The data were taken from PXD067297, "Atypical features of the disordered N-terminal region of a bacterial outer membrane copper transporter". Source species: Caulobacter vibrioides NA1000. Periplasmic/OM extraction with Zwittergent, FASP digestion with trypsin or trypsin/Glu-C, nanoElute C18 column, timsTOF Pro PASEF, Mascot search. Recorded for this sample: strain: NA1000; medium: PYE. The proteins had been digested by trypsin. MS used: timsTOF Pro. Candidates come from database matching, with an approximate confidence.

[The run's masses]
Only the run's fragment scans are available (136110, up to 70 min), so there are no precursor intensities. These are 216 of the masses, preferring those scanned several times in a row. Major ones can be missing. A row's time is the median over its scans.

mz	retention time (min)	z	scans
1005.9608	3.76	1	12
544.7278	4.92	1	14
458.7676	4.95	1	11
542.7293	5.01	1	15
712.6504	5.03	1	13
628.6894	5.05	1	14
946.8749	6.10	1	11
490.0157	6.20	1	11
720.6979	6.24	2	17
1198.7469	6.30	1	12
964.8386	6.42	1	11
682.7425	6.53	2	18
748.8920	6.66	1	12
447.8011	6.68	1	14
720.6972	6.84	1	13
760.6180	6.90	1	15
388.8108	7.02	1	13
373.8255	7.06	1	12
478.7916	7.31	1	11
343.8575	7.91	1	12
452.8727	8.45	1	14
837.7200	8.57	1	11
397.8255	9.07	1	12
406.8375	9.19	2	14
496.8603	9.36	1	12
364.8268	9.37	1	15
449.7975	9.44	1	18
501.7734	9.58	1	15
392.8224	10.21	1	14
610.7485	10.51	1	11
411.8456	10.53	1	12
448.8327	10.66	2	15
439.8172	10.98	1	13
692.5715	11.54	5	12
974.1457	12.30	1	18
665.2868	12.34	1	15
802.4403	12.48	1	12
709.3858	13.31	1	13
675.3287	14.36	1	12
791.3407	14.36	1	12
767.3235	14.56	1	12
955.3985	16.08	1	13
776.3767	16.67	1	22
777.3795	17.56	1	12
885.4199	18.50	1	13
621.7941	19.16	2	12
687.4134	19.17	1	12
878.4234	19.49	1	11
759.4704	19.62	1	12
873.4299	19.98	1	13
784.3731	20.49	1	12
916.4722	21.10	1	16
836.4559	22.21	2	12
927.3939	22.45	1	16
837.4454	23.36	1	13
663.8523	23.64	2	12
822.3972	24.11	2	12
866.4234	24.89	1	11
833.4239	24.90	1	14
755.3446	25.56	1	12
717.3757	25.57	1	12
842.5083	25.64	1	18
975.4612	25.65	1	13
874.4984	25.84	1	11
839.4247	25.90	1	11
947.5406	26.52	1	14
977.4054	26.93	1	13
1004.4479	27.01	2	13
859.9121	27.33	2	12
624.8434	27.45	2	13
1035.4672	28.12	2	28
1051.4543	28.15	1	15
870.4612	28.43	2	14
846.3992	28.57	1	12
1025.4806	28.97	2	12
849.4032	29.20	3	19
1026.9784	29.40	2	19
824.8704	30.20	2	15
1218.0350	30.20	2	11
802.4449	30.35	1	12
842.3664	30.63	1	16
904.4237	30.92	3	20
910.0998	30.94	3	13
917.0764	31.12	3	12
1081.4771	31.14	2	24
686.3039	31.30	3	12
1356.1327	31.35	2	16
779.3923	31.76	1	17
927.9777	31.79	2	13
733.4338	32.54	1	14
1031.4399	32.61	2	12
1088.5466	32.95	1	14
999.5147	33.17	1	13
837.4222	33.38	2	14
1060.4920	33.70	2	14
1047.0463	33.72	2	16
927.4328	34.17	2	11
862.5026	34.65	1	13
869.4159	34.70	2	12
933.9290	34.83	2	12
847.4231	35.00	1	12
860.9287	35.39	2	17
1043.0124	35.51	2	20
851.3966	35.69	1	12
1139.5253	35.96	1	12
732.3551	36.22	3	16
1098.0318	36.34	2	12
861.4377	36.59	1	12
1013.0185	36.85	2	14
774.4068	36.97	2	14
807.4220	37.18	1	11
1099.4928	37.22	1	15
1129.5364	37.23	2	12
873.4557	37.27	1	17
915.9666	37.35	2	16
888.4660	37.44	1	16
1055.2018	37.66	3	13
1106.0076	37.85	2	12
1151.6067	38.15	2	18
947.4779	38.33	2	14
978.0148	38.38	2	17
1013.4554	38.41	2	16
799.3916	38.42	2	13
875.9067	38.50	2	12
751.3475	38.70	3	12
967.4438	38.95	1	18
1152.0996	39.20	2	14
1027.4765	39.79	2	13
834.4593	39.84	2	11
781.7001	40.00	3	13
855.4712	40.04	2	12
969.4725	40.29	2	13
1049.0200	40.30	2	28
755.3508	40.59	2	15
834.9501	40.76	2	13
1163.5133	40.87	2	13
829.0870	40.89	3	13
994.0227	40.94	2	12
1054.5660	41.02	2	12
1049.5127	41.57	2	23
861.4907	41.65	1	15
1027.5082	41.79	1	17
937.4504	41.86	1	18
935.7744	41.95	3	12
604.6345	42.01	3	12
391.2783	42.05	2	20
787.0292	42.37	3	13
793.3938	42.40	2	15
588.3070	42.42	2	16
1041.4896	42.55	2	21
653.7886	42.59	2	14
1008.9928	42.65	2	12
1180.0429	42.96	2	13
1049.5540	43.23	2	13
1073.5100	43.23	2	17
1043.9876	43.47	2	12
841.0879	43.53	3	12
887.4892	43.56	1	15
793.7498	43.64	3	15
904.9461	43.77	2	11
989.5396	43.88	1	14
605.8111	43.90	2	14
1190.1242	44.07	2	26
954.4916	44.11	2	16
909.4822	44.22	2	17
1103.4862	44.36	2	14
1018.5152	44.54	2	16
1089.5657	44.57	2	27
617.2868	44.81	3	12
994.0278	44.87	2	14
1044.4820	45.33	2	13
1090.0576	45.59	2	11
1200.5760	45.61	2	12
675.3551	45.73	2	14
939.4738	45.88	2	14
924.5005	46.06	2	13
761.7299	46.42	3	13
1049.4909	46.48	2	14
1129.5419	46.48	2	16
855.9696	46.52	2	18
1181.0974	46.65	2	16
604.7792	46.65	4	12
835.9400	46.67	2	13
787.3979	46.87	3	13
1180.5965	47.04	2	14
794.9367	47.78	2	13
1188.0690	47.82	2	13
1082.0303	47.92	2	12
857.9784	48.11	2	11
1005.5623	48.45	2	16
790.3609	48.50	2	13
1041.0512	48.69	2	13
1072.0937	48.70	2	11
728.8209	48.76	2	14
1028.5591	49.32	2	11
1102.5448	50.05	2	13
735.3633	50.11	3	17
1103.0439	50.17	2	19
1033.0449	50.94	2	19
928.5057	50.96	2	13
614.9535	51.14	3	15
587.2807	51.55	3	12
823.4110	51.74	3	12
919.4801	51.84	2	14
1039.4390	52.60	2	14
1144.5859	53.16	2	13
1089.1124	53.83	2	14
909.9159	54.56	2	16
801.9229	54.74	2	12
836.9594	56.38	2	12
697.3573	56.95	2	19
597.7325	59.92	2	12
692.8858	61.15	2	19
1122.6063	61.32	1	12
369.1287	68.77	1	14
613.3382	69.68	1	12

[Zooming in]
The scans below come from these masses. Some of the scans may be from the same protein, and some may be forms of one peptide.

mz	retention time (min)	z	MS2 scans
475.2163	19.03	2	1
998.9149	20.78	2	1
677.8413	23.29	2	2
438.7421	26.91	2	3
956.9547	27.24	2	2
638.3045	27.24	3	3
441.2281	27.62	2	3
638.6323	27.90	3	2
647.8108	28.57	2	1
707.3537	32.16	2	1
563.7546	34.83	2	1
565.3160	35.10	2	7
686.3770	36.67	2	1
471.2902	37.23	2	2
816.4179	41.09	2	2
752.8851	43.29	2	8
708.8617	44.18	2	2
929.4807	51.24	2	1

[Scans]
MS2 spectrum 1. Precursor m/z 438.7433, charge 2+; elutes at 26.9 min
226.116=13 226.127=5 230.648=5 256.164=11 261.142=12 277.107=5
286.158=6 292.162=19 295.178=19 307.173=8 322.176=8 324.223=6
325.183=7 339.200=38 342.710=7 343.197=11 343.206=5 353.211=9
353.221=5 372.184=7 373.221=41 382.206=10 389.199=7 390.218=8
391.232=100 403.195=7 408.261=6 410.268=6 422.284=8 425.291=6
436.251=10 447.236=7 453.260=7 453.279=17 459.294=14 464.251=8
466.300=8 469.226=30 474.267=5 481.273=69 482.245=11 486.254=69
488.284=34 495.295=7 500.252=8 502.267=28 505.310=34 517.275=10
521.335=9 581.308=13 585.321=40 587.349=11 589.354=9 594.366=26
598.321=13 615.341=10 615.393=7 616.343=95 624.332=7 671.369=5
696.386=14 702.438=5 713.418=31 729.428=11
Fragment assignments:
m/z 261.14: y2 +LE
m/z 389.20: y3 +Q
m/z 486.25: y4 +P
m/z 585.32: y5 +V
m/z 713.42: y6 +K
m/z 292.16: b2 +YK
m/z 391.23: b3 +V
m/z 488.28: b4 +P
m/z 616.34: b5 +Q
m/z 729.43: b6 +L
m/z 469.23: y4-NH3
m/z 696.39: y6-NH3
m/z 373.22: b3-H2O
m/z 226.12: internal-PQ
m/z 325.18: internal-VPQ
m/z 339.20: internal-PQL
m/z 453.28: internal-KVPQ
Best candidate: YKVPQLE
P(correct): 99%

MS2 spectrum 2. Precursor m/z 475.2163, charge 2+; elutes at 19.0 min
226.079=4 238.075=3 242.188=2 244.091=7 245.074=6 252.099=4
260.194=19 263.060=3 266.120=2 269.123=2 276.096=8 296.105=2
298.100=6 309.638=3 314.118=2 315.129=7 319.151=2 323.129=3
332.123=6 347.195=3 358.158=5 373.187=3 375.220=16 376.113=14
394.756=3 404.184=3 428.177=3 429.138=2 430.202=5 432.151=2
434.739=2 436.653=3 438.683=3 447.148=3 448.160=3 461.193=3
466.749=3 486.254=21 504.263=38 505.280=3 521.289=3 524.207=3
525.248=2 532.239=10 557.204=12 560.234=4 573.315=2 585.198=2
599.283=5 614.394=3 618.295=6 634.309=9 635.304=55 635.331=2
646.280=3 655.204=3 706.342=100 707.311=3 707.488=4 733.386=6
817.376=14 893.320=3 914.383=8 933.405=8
Fragment assignments:
m/z 260.19: y2 +IK
m/z 375.22: y3 +D
m/z 504.26: y4 +E
m/z 635.30: y5 +M
m/z 706.34: y6 +A
m/z 244.09: b2 +DQ
m/z 315.13: b3 +A
m/z 486.25: y4-H2O
m/z 309.64: y5-NH3(2+)
m/z 817.38: y7-NH3
m/z 226.08: b2-H2O
m/z 298.10: b3-NH3
m/z 429.14: b4-NH3
m/z 557.20: b5-H2O
m/z 245.07: internal-ED
m/z 332.12: internal-AME
m/z 358.16: internal-EDI
m/z 376.11: internal-MED
Best candidate: DQAMEDIK
P(correct): 99%

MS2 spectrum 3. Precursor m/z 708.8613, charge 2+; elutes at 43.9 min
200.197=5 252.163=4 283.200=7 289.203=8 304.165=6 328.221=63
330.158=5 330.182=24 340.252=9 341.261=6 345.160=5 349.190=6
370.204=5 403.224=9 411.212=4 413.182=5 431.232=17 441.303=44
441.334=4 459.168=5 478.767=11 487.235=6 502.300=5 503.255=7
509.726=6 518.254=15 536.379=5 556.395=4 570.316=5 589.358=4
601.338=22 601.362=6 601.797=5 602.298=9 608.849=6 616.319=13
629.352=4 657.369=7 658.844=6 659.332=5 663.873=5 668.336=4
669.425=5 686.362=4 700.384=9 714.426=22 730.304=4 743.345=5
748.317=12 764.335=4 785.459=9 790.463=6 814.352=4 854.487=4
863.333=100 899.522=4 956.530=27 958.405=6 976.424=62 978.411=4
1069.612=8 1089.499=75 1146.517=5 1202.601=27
Fragment assignments:
m/z 403.22: y3 +DLR
m/z 518.25: y4 +D
m/z 748.32: y6 +DD
m/z 863.33: y7 +D
m/z 976.42: y8 +I
m/z 1089.50: y9 +L
m/z 1202.60: y10 +L
m/z 601.80: y10(2+)
m/z 328.22: b3 +TLL
m/z 441.30: b4 +L
m/z 669.43: b6 +ID
m/z 730.30: y6-H2O
m/z 958.41: y8-H2O
m/z 536.38: b5-H2O
m/z 459.17: internal-IDDD
Best candidate: TLLLIDDDDDLR
P(correct): 99%

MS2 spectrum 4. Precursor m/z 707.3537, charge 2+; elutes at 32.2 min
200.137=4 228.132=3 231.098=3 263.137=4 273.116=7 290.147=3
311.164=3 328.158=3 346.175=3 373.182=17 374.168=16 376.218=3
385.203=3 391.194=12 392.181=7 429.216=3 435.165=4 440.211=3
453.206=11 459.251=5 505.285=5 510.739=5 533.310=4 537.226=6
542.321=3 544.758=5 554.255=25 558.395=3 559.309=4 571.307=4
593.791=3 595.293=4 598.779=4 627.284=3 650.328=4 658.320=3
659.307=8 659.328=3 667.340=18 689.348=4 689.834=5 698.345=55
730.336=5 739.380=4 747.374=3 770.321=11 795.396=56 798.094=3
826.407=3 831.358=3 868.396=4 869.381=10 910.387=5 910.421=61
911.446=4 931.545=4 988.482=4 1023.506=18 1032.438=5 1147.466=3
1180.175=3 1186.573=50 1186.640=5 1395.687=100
Fragment assignments:
m/z 290.15: y2 +DR
m/z 453.21: y3 +Y
m/z 554.26: y4 +T
m/z 667.34: y5 +L
m/z 795.40: y7 +GA
m/z 910.42: y8 +D
m/z 1023.51: y9 +I
m/z 1186.57: y10 +Y
m/z 593.79: y10(2+)
m/z 228.13: b2 +QV
m/z 391.19: b3 +Y
m/z 747.37: b7
m/z 273.12: y2-NH3
m/z 537.23: y4-NH3
m/z 373.18: b3-H2O
m/z 374.17: b3-NH3
m/z 658.32: b6-H2O
m/z 659.31: b6-NH3
m/z 730.34: b7-NH3
m/z 200.14: a2
m/z 698.35: precursor-H2O(2+)
m/z 263.14: internal-VY
m/z 392.18: internal-YID
Best candidate: QVYIDGALTYDR
P(correct): 99%

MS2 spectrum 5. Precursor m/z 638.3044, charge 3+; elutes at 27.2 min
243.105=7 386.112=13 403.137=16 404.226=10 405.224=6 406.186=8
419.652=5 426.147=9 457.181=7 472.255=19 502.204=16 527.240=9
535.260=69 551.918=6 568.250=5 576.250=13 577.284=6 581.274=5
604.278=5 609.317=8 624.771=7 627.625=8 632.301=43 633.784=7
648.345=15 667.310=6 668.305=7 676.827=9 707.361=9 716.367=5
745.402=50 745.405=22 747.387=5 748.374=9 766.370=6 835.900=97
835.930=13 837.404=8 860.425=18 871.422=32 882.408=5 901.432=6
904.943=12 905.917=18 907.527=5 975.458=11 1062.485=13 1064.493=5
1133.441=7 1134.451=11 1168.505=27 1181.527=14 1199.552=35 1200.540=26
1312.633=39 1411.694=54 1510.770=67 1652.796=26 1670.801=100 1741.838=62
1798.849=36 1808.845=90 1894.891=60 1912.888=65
Fragment assignments:
m/z 404.23: y3 +TQR
m/z 535.26: y4 +M
m/z 648.35: y5 +I
m/z 745.40: y6 +P
m/z 860.43: y7 +D
m/z 975.46: y8 +D
m/z 1062.49: y9 +S
m/z 1199.55: y10 +H
m/z 1312.63: y11 +I
m/z 1411.69: y12 +V
m/z 1510.77: y13 +V
m/z 1670.80: y14 +C(cam)
m/z 835.90: y14(2+)
m/z 1741.84: y15 +A
m/z 871.42: y15(2+)
m/z 1798.85: y16 +G
m/z 243.11: b3 +NGA
m/z 403.14: b4 +C(cam)
m/z 502.20: b5 +V
m/z 527.24: b10(2+)
m/z 1168.51: b11 +D
m/z 1181.53: y10-H2O
m/z 747.39: y13-NH3(2+)
m/z 1652.80: y14-H2O
m/z 386.11: b4-NH3
m/z 576.25: b11-NH3(2+)
m/z 624.77: b12-NH3(2+)
m/z 632.30: precursor-H2O(3+)
m/z 1912.89: precursor
m/z 472.26: internal-C(cam)VVI
Best candidate: NGAC(cam)VVIHSDDPIMTQR
P(correct): 99%

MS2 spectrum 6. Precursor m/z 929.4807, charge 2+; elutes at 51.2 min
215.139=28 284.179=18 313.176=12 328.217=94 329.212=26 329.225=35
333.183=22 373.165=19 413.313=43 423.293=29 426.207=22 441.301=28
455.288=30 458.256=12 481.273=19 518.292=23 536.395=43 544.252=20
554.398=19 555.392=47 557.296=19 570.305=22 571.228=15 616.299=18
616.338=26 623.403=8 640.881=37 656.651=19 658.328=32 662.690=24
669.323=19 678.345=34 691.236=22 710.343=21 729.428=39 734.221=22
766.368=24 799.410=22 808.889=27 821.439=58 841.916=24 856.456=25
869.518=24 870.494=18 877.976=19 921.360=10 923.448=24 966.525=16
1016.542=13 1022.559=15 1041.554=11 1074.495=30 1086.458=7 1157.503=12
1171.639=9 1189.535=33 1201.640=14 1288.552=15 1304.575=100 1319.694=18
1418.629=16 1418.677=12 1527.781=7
Against scan 3, the neutral mass is about 441.24 Da heavier. Shared peaks include scan 3's b3 and b4. Moved by the same mass: that scan's y6 to 1189.54 (y11 here), y7 to 1304.58 (y12 here).
Fragment assignments:
m/z 616.34: y6
m/z 729.43: y7 +L
m/z 1074.50: y10 +DDD
m/z 1189.54: y11 +D
m/z 1304.58: y12 +D
m/z 215.14: b2 +TL
m/z 328.22: b3 +L
m/z 441.30: b4 +L
m/z 554.40: b5 +I
m/z 423.29: b4-H2O
m/z 413.31: a4
m/z 455.29: internal-LLID
Best candidate: TLLLIDDDDDLRGALAE
P(correct): 99%

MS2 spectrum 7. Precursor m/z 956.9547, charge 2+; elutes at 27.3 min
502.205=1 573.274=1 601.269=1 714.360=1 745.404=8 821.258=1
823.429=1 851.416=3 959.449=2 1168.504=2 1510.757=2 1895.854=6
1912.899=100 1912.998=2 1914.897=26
The same neutral mass as scan 5, in a different charge state and at about the same time. Recurring here: scan 5's b5, b11, y6 and y13.
Fragment assignments:
m/z 745.40: y6
m/z 1510.76: y13
m/z 502.21: b5
m/z 601.27: b6 +V
m/z 714.36: b7 +I
m/z 851.42: b8 +H
m/z 1168.50: b11 +SDD
m/z 1912.90: precursor
Best candidate: NGAC(cam)VVIHSDDPIMTQR
P(correct): 90%

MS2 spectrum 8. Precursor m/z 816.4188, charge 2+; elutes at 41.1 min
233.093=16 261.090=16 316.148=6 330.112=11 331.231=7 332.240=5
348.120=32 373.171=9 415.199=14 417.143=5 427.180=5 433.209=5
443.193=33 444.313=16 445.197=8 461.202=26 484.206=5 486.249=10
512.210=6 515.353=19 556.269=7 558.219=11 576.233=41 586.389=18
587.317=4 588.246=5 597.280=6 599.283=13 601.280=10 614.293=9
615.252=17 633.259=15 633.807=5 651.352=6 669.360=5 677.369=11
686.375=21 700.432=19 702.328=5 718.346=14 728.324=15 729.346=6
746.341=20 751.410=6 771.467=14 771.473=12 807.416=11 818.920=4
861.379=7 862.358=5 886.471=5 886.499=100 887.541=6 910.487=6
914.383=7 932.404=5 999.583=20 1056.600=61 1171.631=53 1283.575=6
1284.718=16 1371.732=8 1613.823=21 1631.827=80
Fragment assignments:
m/z 331.23: y3 +LAK
m/z 444.31: y4 +I
m/z 515.35: y5 +A
m/z 586.39: y6 +A
m/z 700.43: y7 +N
m/z 771.47: y8 +A
m/z 886.50: y9 +D
m/z 999.58: y10 +I
m/z 1056.60: y11 +G
m/z 1171.63: y12 +D
m/z 1284.72: y13 +L
m/z 1371.73: y14 +S
m/z 686.38: y14(2+)
m/z 261.09: b2 +ME
m/z 348.12: b3 +S
m/z 461.20: b4 +L
m/z 576.23: b5 +D
m/z 633.26: b6 +G
m/z 746.34: b7 +I
m/z 861.38: b8 +D
m/z 932.40: b9 +A
m/z 677.37: y14-H2O(2+)
m/z 330.11: b3-H2O
m/z 443.19: b4-H2O
m/z 558.22: b5-H2O
m/z 615.25: b6-H2O
m/z 728.32: b7-H2O
m/z 914.38: b9-H2O
m/z 1283.58: b13-H2O
m/z 233.09: a2
m/z 433.21: a4
m/z 718.35: a7
m/z 807.42: precursor-H2O(2+)
m/z 1631.83: precursor
m/z 316.15: internal-SLD
m/z 373.17: internal-SLDG
Best candidate: MESLDGIDANAAILAK
P(correct): 99%

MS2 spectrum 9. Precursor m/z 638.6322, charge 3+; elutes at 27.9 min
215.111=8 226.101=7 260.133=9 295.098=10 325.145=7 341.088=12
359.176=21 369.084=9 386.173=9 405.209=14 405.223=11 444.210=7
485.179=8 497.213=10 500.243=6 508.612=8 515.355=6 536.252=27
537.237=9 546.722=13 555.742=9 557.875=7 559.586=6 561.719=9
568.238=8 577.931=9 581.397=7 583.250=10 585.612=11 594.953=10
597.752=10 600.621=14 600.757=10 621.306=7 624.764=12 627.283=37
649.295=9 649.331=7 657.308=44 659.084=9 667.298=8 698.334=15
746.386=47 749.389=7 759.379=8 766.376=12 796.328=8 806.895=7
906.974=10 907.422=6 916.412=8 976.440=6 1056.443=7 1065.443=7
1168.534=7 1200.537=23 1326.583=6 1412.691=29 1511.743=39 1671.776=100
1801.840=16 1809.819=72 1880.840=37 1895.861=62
Relative to scan 5, this peptide measures about 0.98 Da heavier. Moved by the same mass: that scan's y3 to 405.21, y4 to 536.25, y5 to 649.33, y6 to 746.39, y8 to 976.44.
Fragment assignments:
m/z 405.21: y3 +TQ(deam)R
m/z 536.25: y4 +M
m/z 649.33: y5 +I
m/z 746.39: y6 +P
m/z 976.44: y8 +DD
m/z 1200.54: y10 +HS
m/z 657.31: y11(2+) +I
m/z 1412.69: y12 +V
m/z 1511.74: y13 +V
m/z 1671.78: y14 +C(cam)
m/z 600.62: y16(3+) +GA
m/z 698.33: y12-NH3(2+)
m/z 485.18: b5-NH3
m/z 624.76: b12-NH3(2+)
m/z 215.11: a3
m/z 359.18: internal-C(cam)VV
Best candidate: NGAC(cam)VVIHSDDPIMTQ(deam)R
P(correct): 98%

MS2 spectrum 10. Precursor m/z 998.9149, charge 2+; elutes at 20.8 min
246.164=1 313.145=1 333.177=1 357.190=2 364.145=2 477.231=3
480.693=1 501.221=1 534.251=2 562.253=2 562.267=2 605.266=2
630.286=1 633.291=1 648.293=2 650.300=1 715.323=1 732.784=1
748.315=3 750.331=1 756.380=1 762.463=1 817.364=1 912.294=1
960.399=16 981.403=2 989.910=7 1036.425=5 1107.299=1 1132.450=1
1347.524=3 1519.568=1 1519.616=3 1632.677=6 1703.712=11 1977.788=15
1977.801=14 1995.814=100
Fragment assignments: -
Best candidate: none found

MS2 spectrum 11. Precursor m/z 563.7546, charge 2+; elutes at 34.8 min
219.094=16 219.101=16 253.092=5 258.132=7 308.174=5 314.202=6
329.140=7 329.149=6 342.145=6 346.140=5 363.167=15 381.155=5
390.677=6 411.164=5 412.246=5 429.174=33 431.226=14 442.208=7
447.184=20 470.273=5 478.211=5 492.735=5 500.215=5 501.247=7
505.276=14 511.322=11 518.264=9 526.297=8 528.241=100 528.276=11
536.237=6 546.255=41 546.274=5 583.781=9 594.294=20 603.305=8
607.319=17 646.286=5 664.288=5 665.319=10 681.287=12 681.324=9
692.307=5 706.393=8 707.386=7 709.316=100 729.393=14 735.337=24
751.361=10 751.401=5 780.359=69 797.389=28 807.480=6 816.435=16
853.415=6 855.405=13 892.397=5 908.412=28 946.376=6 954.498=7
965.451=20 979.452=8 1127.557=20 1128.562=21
Fragment assignments:
m/z 219.10: y2 +AE
m/z 447.18: b4
m/z 546.26: b5 +V
m/z 709.32: b6 +Y
m/z 780.36: b7 +A
m/z 908.41: b8 +Q
m/z 979.45: b9 +A
m/z 329.15: y3-H2O
m/z 342.15: b3-H2O
m/z 429.17: b4-H2O
m/z 528.24: b5-H2O
m/z 518.26: a5
m/z 681.32: a6
m/z 363.17: internal-YAQ
m/z 431.23: internal-PFSV
m/z 594.29: internal-PFSVY
Best candidate: DPFSVYAQAE
P(correct): 99%

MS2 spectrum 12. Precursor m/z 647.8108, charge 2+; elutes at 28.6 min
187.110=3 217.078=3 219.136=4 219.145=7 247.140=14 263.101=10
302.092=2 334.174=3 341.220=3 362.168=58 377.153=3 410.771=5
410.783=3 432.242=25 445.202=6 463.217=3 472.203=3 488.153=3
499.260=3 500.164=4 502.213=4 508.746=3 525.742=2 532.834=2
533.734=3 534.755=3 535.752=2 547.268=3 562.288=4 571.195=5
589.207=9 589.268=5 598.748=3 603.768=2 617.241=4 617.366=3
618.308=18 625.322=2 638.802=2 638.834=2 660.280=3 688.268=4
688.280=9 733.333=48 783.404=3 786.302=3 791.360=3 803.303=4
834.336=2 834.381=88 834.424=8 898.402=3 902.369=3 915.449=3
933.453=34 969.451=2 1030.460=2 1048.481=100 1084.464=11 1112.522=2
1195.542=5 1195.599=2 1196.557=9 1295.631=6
Fragment assignments:
m/z 432.24: y4
m/z 547.27: y5 +D
m/z 618.31: y6 +A
m/z 733.33: y7 +D
m/z 834.38: y8 +T
m/z 933.45: y9 +V
m/z 1048.48: y10 +D
m/z 1195.54: y11 +F
m/z 247.14: b2 +VF
m/z 362.17: b3 +D
m/z 562.29: b5 +VT
m/z 915.45: y9-H2O
m/z 1030.46: y10-H2O
m/z 589.27: y11-H2O(2+)
m/z 219.15: a2
m/z 334.17: a3
m/z 638.80: precursor-H2O(2+)
m/z 263.10: internal-FD
m/z 463.22: internal-FDVT
Best candidate: VFDVTDADDAVK
P(correct): 99%

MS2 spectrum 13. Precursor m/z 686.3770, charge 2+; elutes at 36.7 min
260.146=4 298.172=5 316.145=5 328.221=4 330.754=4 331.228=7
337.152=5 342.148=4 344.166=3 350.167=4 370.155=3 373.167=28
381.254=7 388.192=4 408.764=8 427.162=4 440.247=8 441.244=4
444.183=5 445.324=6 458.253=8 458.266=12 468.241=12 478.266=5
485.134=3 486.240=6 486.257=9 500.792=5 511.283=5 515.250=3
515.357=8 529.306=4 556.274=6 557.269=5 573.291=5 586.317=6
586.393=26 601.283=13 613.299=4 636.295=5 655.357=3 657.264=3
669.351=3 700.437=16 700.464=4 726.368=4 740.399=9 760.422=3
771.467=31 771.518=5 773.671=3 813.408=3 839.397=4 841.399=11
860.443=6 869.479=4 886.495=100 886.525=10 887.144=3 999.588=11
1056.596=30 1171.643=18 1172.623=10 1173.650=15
Against scan 8, the neutral mass is about 260.08 Da lighter. Recurring here: scan 8's y5, y6, y7, y8, y9, y10, y11 and y12. Moved by the same mass: that scan's b5 to 316.15 (b3 here), b6 to 373.17 (b4 here), b7 to 486.26 (b5 here), b8 to 601.28 (b6 here).
Fragment assignments:
m/z 331.23: y3 +LAK
m/z 515.36: y5 +AI
m/z 586.39: y6 +A
m/z 700.44: y7 +N
m/z 771.47: y8 +A
m/z 886.50: y9 +D
m/z 999.59: y10 +I
m/z 1056.60: y11 +G
m/z 1171.64: y12 +D
m/z 586.32: y12(2+)
m/z 316.15: b3 +SLD
m/z 373.17: b4 +G
m/z 486.26: b5 +I
m/z 601.28: b6 +D
m/z 869.48: y9-NH3
m/z 468.24: b5-H2O
m/z 839.40: b9-H2O
m/z 573.29: a6
Best candidate: SLDGIDANAAILAK
P(correct): 99%

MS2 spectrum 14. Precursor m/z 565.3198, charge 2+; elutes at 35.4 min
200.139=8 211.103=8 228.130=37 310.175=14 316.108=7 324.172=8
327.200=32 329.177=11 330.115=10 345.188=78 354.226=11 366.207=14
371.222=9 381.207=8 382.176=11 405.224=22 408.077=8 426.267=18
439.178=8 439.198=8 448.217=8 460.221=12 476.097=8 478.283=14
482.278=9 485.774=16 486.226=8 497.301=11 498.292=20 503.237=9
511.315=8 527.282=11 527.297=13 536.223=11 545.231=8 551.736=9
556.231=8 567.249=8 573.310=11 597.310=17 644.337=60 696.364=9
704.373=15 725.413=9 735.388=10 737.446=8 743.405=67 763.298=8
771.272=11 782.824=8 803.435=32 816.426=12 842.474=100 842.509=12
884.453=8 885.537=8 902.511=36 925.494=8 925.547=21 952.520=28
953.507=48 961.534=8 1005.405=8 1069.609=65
Fragment assignments:
m/z 704.37: y6
m/z 803.44: y7 +V
m/z 902.51: y8 +V
m/z 228.13: b3 +GLG
m/z 327.20: b4 +V
m/z 426.27: b5 +V
m/z 925.55: b10
m/z 200.14: a3
Best candidate: GLGVVFAPLAW
P(correct): 45%
Close rivals: another sequence or form [55%]

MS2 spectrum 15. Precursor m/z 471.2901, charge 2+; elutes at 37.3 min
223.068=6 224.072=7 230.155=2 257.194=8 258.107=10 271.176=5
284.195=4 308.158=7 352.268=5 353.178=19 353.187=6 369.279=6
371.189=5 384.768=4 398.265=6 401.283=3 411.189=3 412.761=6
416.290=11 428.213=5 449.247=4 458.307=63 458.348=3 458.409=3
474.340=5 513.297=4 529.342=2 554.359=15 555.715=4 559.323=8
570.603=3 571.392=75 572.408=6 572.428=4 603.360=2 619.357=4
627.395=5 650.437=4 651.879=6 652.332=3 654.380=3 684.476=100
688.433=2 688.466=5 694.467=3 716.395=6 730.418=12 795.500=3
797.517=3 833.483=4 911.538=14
Fragment assignments:
m/z 401.28: y3 +ILR
m/z 458.31: y4 +G
m/z 571.39: y5 +I
m/z 684.48: y6 +I
m/z 258.11: b2 +EQ
m/z 371.19: b3 +I
m/z 654.38: b6 +IGI
m/z 271.18: y2-NH3
m/z 554.36: y5-NH3
m/z 795.50: y7-NH3
m/z 353.18: b3-H2O
m/z 284.20: internal-IIG
Best candidate: EQIIGILR
P(correct): 99%

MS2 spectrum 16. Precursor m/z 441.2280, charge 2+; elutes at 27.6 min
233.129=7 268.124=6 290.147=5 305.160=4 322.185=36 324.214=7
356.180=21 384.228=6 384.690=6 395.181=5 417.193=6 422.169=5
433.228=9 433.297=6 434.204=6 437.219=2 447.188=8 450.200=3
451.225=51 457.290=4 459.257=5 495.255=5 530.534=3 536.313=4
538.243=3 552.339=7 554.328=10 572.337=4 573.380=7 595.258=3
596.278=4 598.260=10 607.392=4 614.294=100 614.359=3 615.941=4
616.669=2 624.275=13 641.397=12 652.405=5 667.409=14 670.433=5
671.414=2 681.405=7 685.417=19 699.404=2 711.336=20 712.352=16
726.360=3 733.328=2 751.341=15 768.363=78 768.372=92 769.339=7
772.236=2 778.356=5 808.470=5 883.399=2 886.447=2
Fragment assignments:
m/z 322.19: y2 +FR
m/z 451.23: y3 +E
m/z 614.29: y4 +Y
m/z 711.34: y5 +P
m/z 356.18: y5(2+)
m/z 768.36: y6 +G
m/z 384.69: y6(2+)
m/z 305.16: y2-NH3
m/z 434.20: y3-NH3
m/z 596.28: y4-H2O
m/z 751.34: y6-NH3
m/z 447.19: internal-GPYE
Best candidate: IGPYEFR
P(correct): 99%

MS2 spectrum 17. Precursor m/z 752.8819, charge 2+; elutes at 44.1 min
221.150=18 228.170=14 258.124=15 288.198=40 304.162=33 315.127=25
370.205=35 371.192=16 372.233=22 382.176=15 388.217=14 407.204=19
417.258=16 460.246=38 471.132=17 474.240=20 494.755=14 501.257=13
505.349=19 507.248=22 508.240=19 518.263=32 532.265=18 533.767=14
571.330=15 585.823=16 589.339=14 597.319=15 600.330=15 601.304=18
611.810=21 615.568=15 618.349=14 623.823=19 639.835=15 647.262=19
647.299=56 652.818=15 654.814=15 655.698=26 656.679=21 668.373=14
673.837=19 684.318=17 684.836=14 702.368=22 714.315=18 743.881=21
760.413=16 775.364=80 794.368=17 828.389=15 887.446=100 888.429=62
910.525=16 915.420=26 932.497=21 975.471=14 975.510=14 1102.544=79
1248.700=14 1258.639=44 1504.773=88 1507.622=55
Fragment assignments:
m/z 288.20: y2 +LR
m/z 532.27: y4 +ED
m/z 647.30: y5 +D
m/z 775.36: y6 +Q
m/z 888.43: y7 +L
m/z 601.30: y10(2+) +VDV
m/z 1258.64: y11 +G
m/z 304.16: b3 +FVG
m/z 518.26: b5 +VD
m/z 1102.54: b10
m/z 743.88: precursor-H2O(2+)
m/z 371.19: internal-VGVD
Best candidate: FVGVDVLQDEDLR
P(correct): 99%

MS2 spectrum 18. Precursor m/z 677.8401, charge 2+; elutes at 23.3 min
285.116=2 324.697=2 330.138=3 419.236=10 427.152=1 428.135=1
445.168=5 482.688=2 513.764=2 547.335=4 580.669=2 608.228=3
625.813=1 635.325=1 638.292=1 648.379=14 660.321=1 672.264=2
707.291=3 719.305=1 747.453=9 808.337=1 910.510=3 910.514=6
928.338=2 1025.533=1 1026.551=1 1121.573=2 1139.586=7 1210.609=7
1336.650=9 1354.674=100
Fragment assignments:
m/z 419.24: y3 +PFR
m/z 547.34: y4 +K
m/z 648.38: y5 +T
m/z 747.45: y6 +V
m/z 910.51: y7 +Y
m/z 1025.53: y8 +D
m/z 1139.59: y9 +N
m/z 1210.61: y10 +A
m/z 330.14: b4
m/z 445.17: b5 +D
m/z 608.23: b6 +Y
m/z 707.29: b7 +V
m/z 808.34: b8 +T
m/z 1121.57: y9-H2O
m/z 625.81: y11-NH3(2+)
m/z 427.15: b5-H2O
m/z 428.14: b5-NH3
m/z 1354.67: precursor
Best candidate: SGANDYVTKPFR
P(correct): 99%

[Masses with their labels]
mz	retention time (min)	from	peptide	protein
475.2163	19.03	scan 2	DQAMEDIK	CSN1S1 of Bos taurus, a contaminant
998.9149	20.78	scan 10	unassigned	-
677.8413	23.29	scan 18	SGANDYVTKPFR	cenR
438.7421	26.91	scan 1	YKVPQLE	CSN1S1 of Bos taurus, a contaminant
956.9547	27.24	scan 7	NGAC(cam)VVIHSDDPIMTQR	Imidazolonepropionase related amidohydrolase (A0A0H3C824)
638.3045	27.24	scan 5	NGAC(cam)VVIHSDDPIMTQR	Imidazolonepropionase related amidohydrolase (A0A0H3C824)
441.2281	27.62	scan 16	IGPYEFR	cenR
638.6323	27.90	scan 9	NGAC(cam)VVIHSDDPIMTQ(deam)R	Imidazolonepropionase related amidohydrolase (A0A0H3C824)
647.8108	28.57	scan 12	VFDVTDADDAVK	Enoyl-CoA hydratase (A0A0H3C8D1)
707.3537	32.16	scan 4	QVYIDGALTYDR	Imidazolonepropionase related amidohydrolase (A0A0H3C824)
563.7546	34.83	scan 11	DPFSVYAQAE	Imidazolonepropionase related amidohydrolase (A0A0H3C824)
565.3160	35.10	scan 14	GLGVVFAPLAW (only a guess)	Nucleoside permease nupC (A0A0H3C8D8), if the peptide is right
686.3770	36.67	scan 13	SLDGIDANAAILAK	Imidazolonepropionase related amidohydrolase (A0A0H3C824)
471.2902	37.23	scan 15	EQIIGILR	Transposase (A0A0H3CAT5)
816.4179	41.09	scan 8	MESLDGIDANAAILAK	Imidazolonepropionase related amidohydrolase (A0A0H3C824)
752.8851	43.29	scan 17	FVGVDVLQDEDLR	Glutaredoxin (A0A0H3CA63)
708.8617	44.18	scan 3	TLLLIDDDDDLR	cenR
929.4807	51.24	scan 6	TLLLIDDDDDLRGALAE	cenR

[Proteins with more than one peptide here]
- Scans 1 and 2: 2 peptides of Alpha-S1-casein (CSN1S1, P02662, Bos taurus), a common contaminant. These scans cover residues 66-73 and 119-125 of its 214 residues.
- Scans 3, 6, 16 and 18: 4 peptides of Two-component response regulator cenR (cenR, A0A0H3CEJ4). These scans cover residues 6-22, 98-109 and 134-140 of its 228 residues.
- Scans 4, 5, 7, 8, 9, 11 and 13: 5 peptides of Imidazolonepropionase related amidohydrolase (CCNA_02050, A0A0H3C824). These scans cover residues 355-387 and 446-467 of its 489 residues.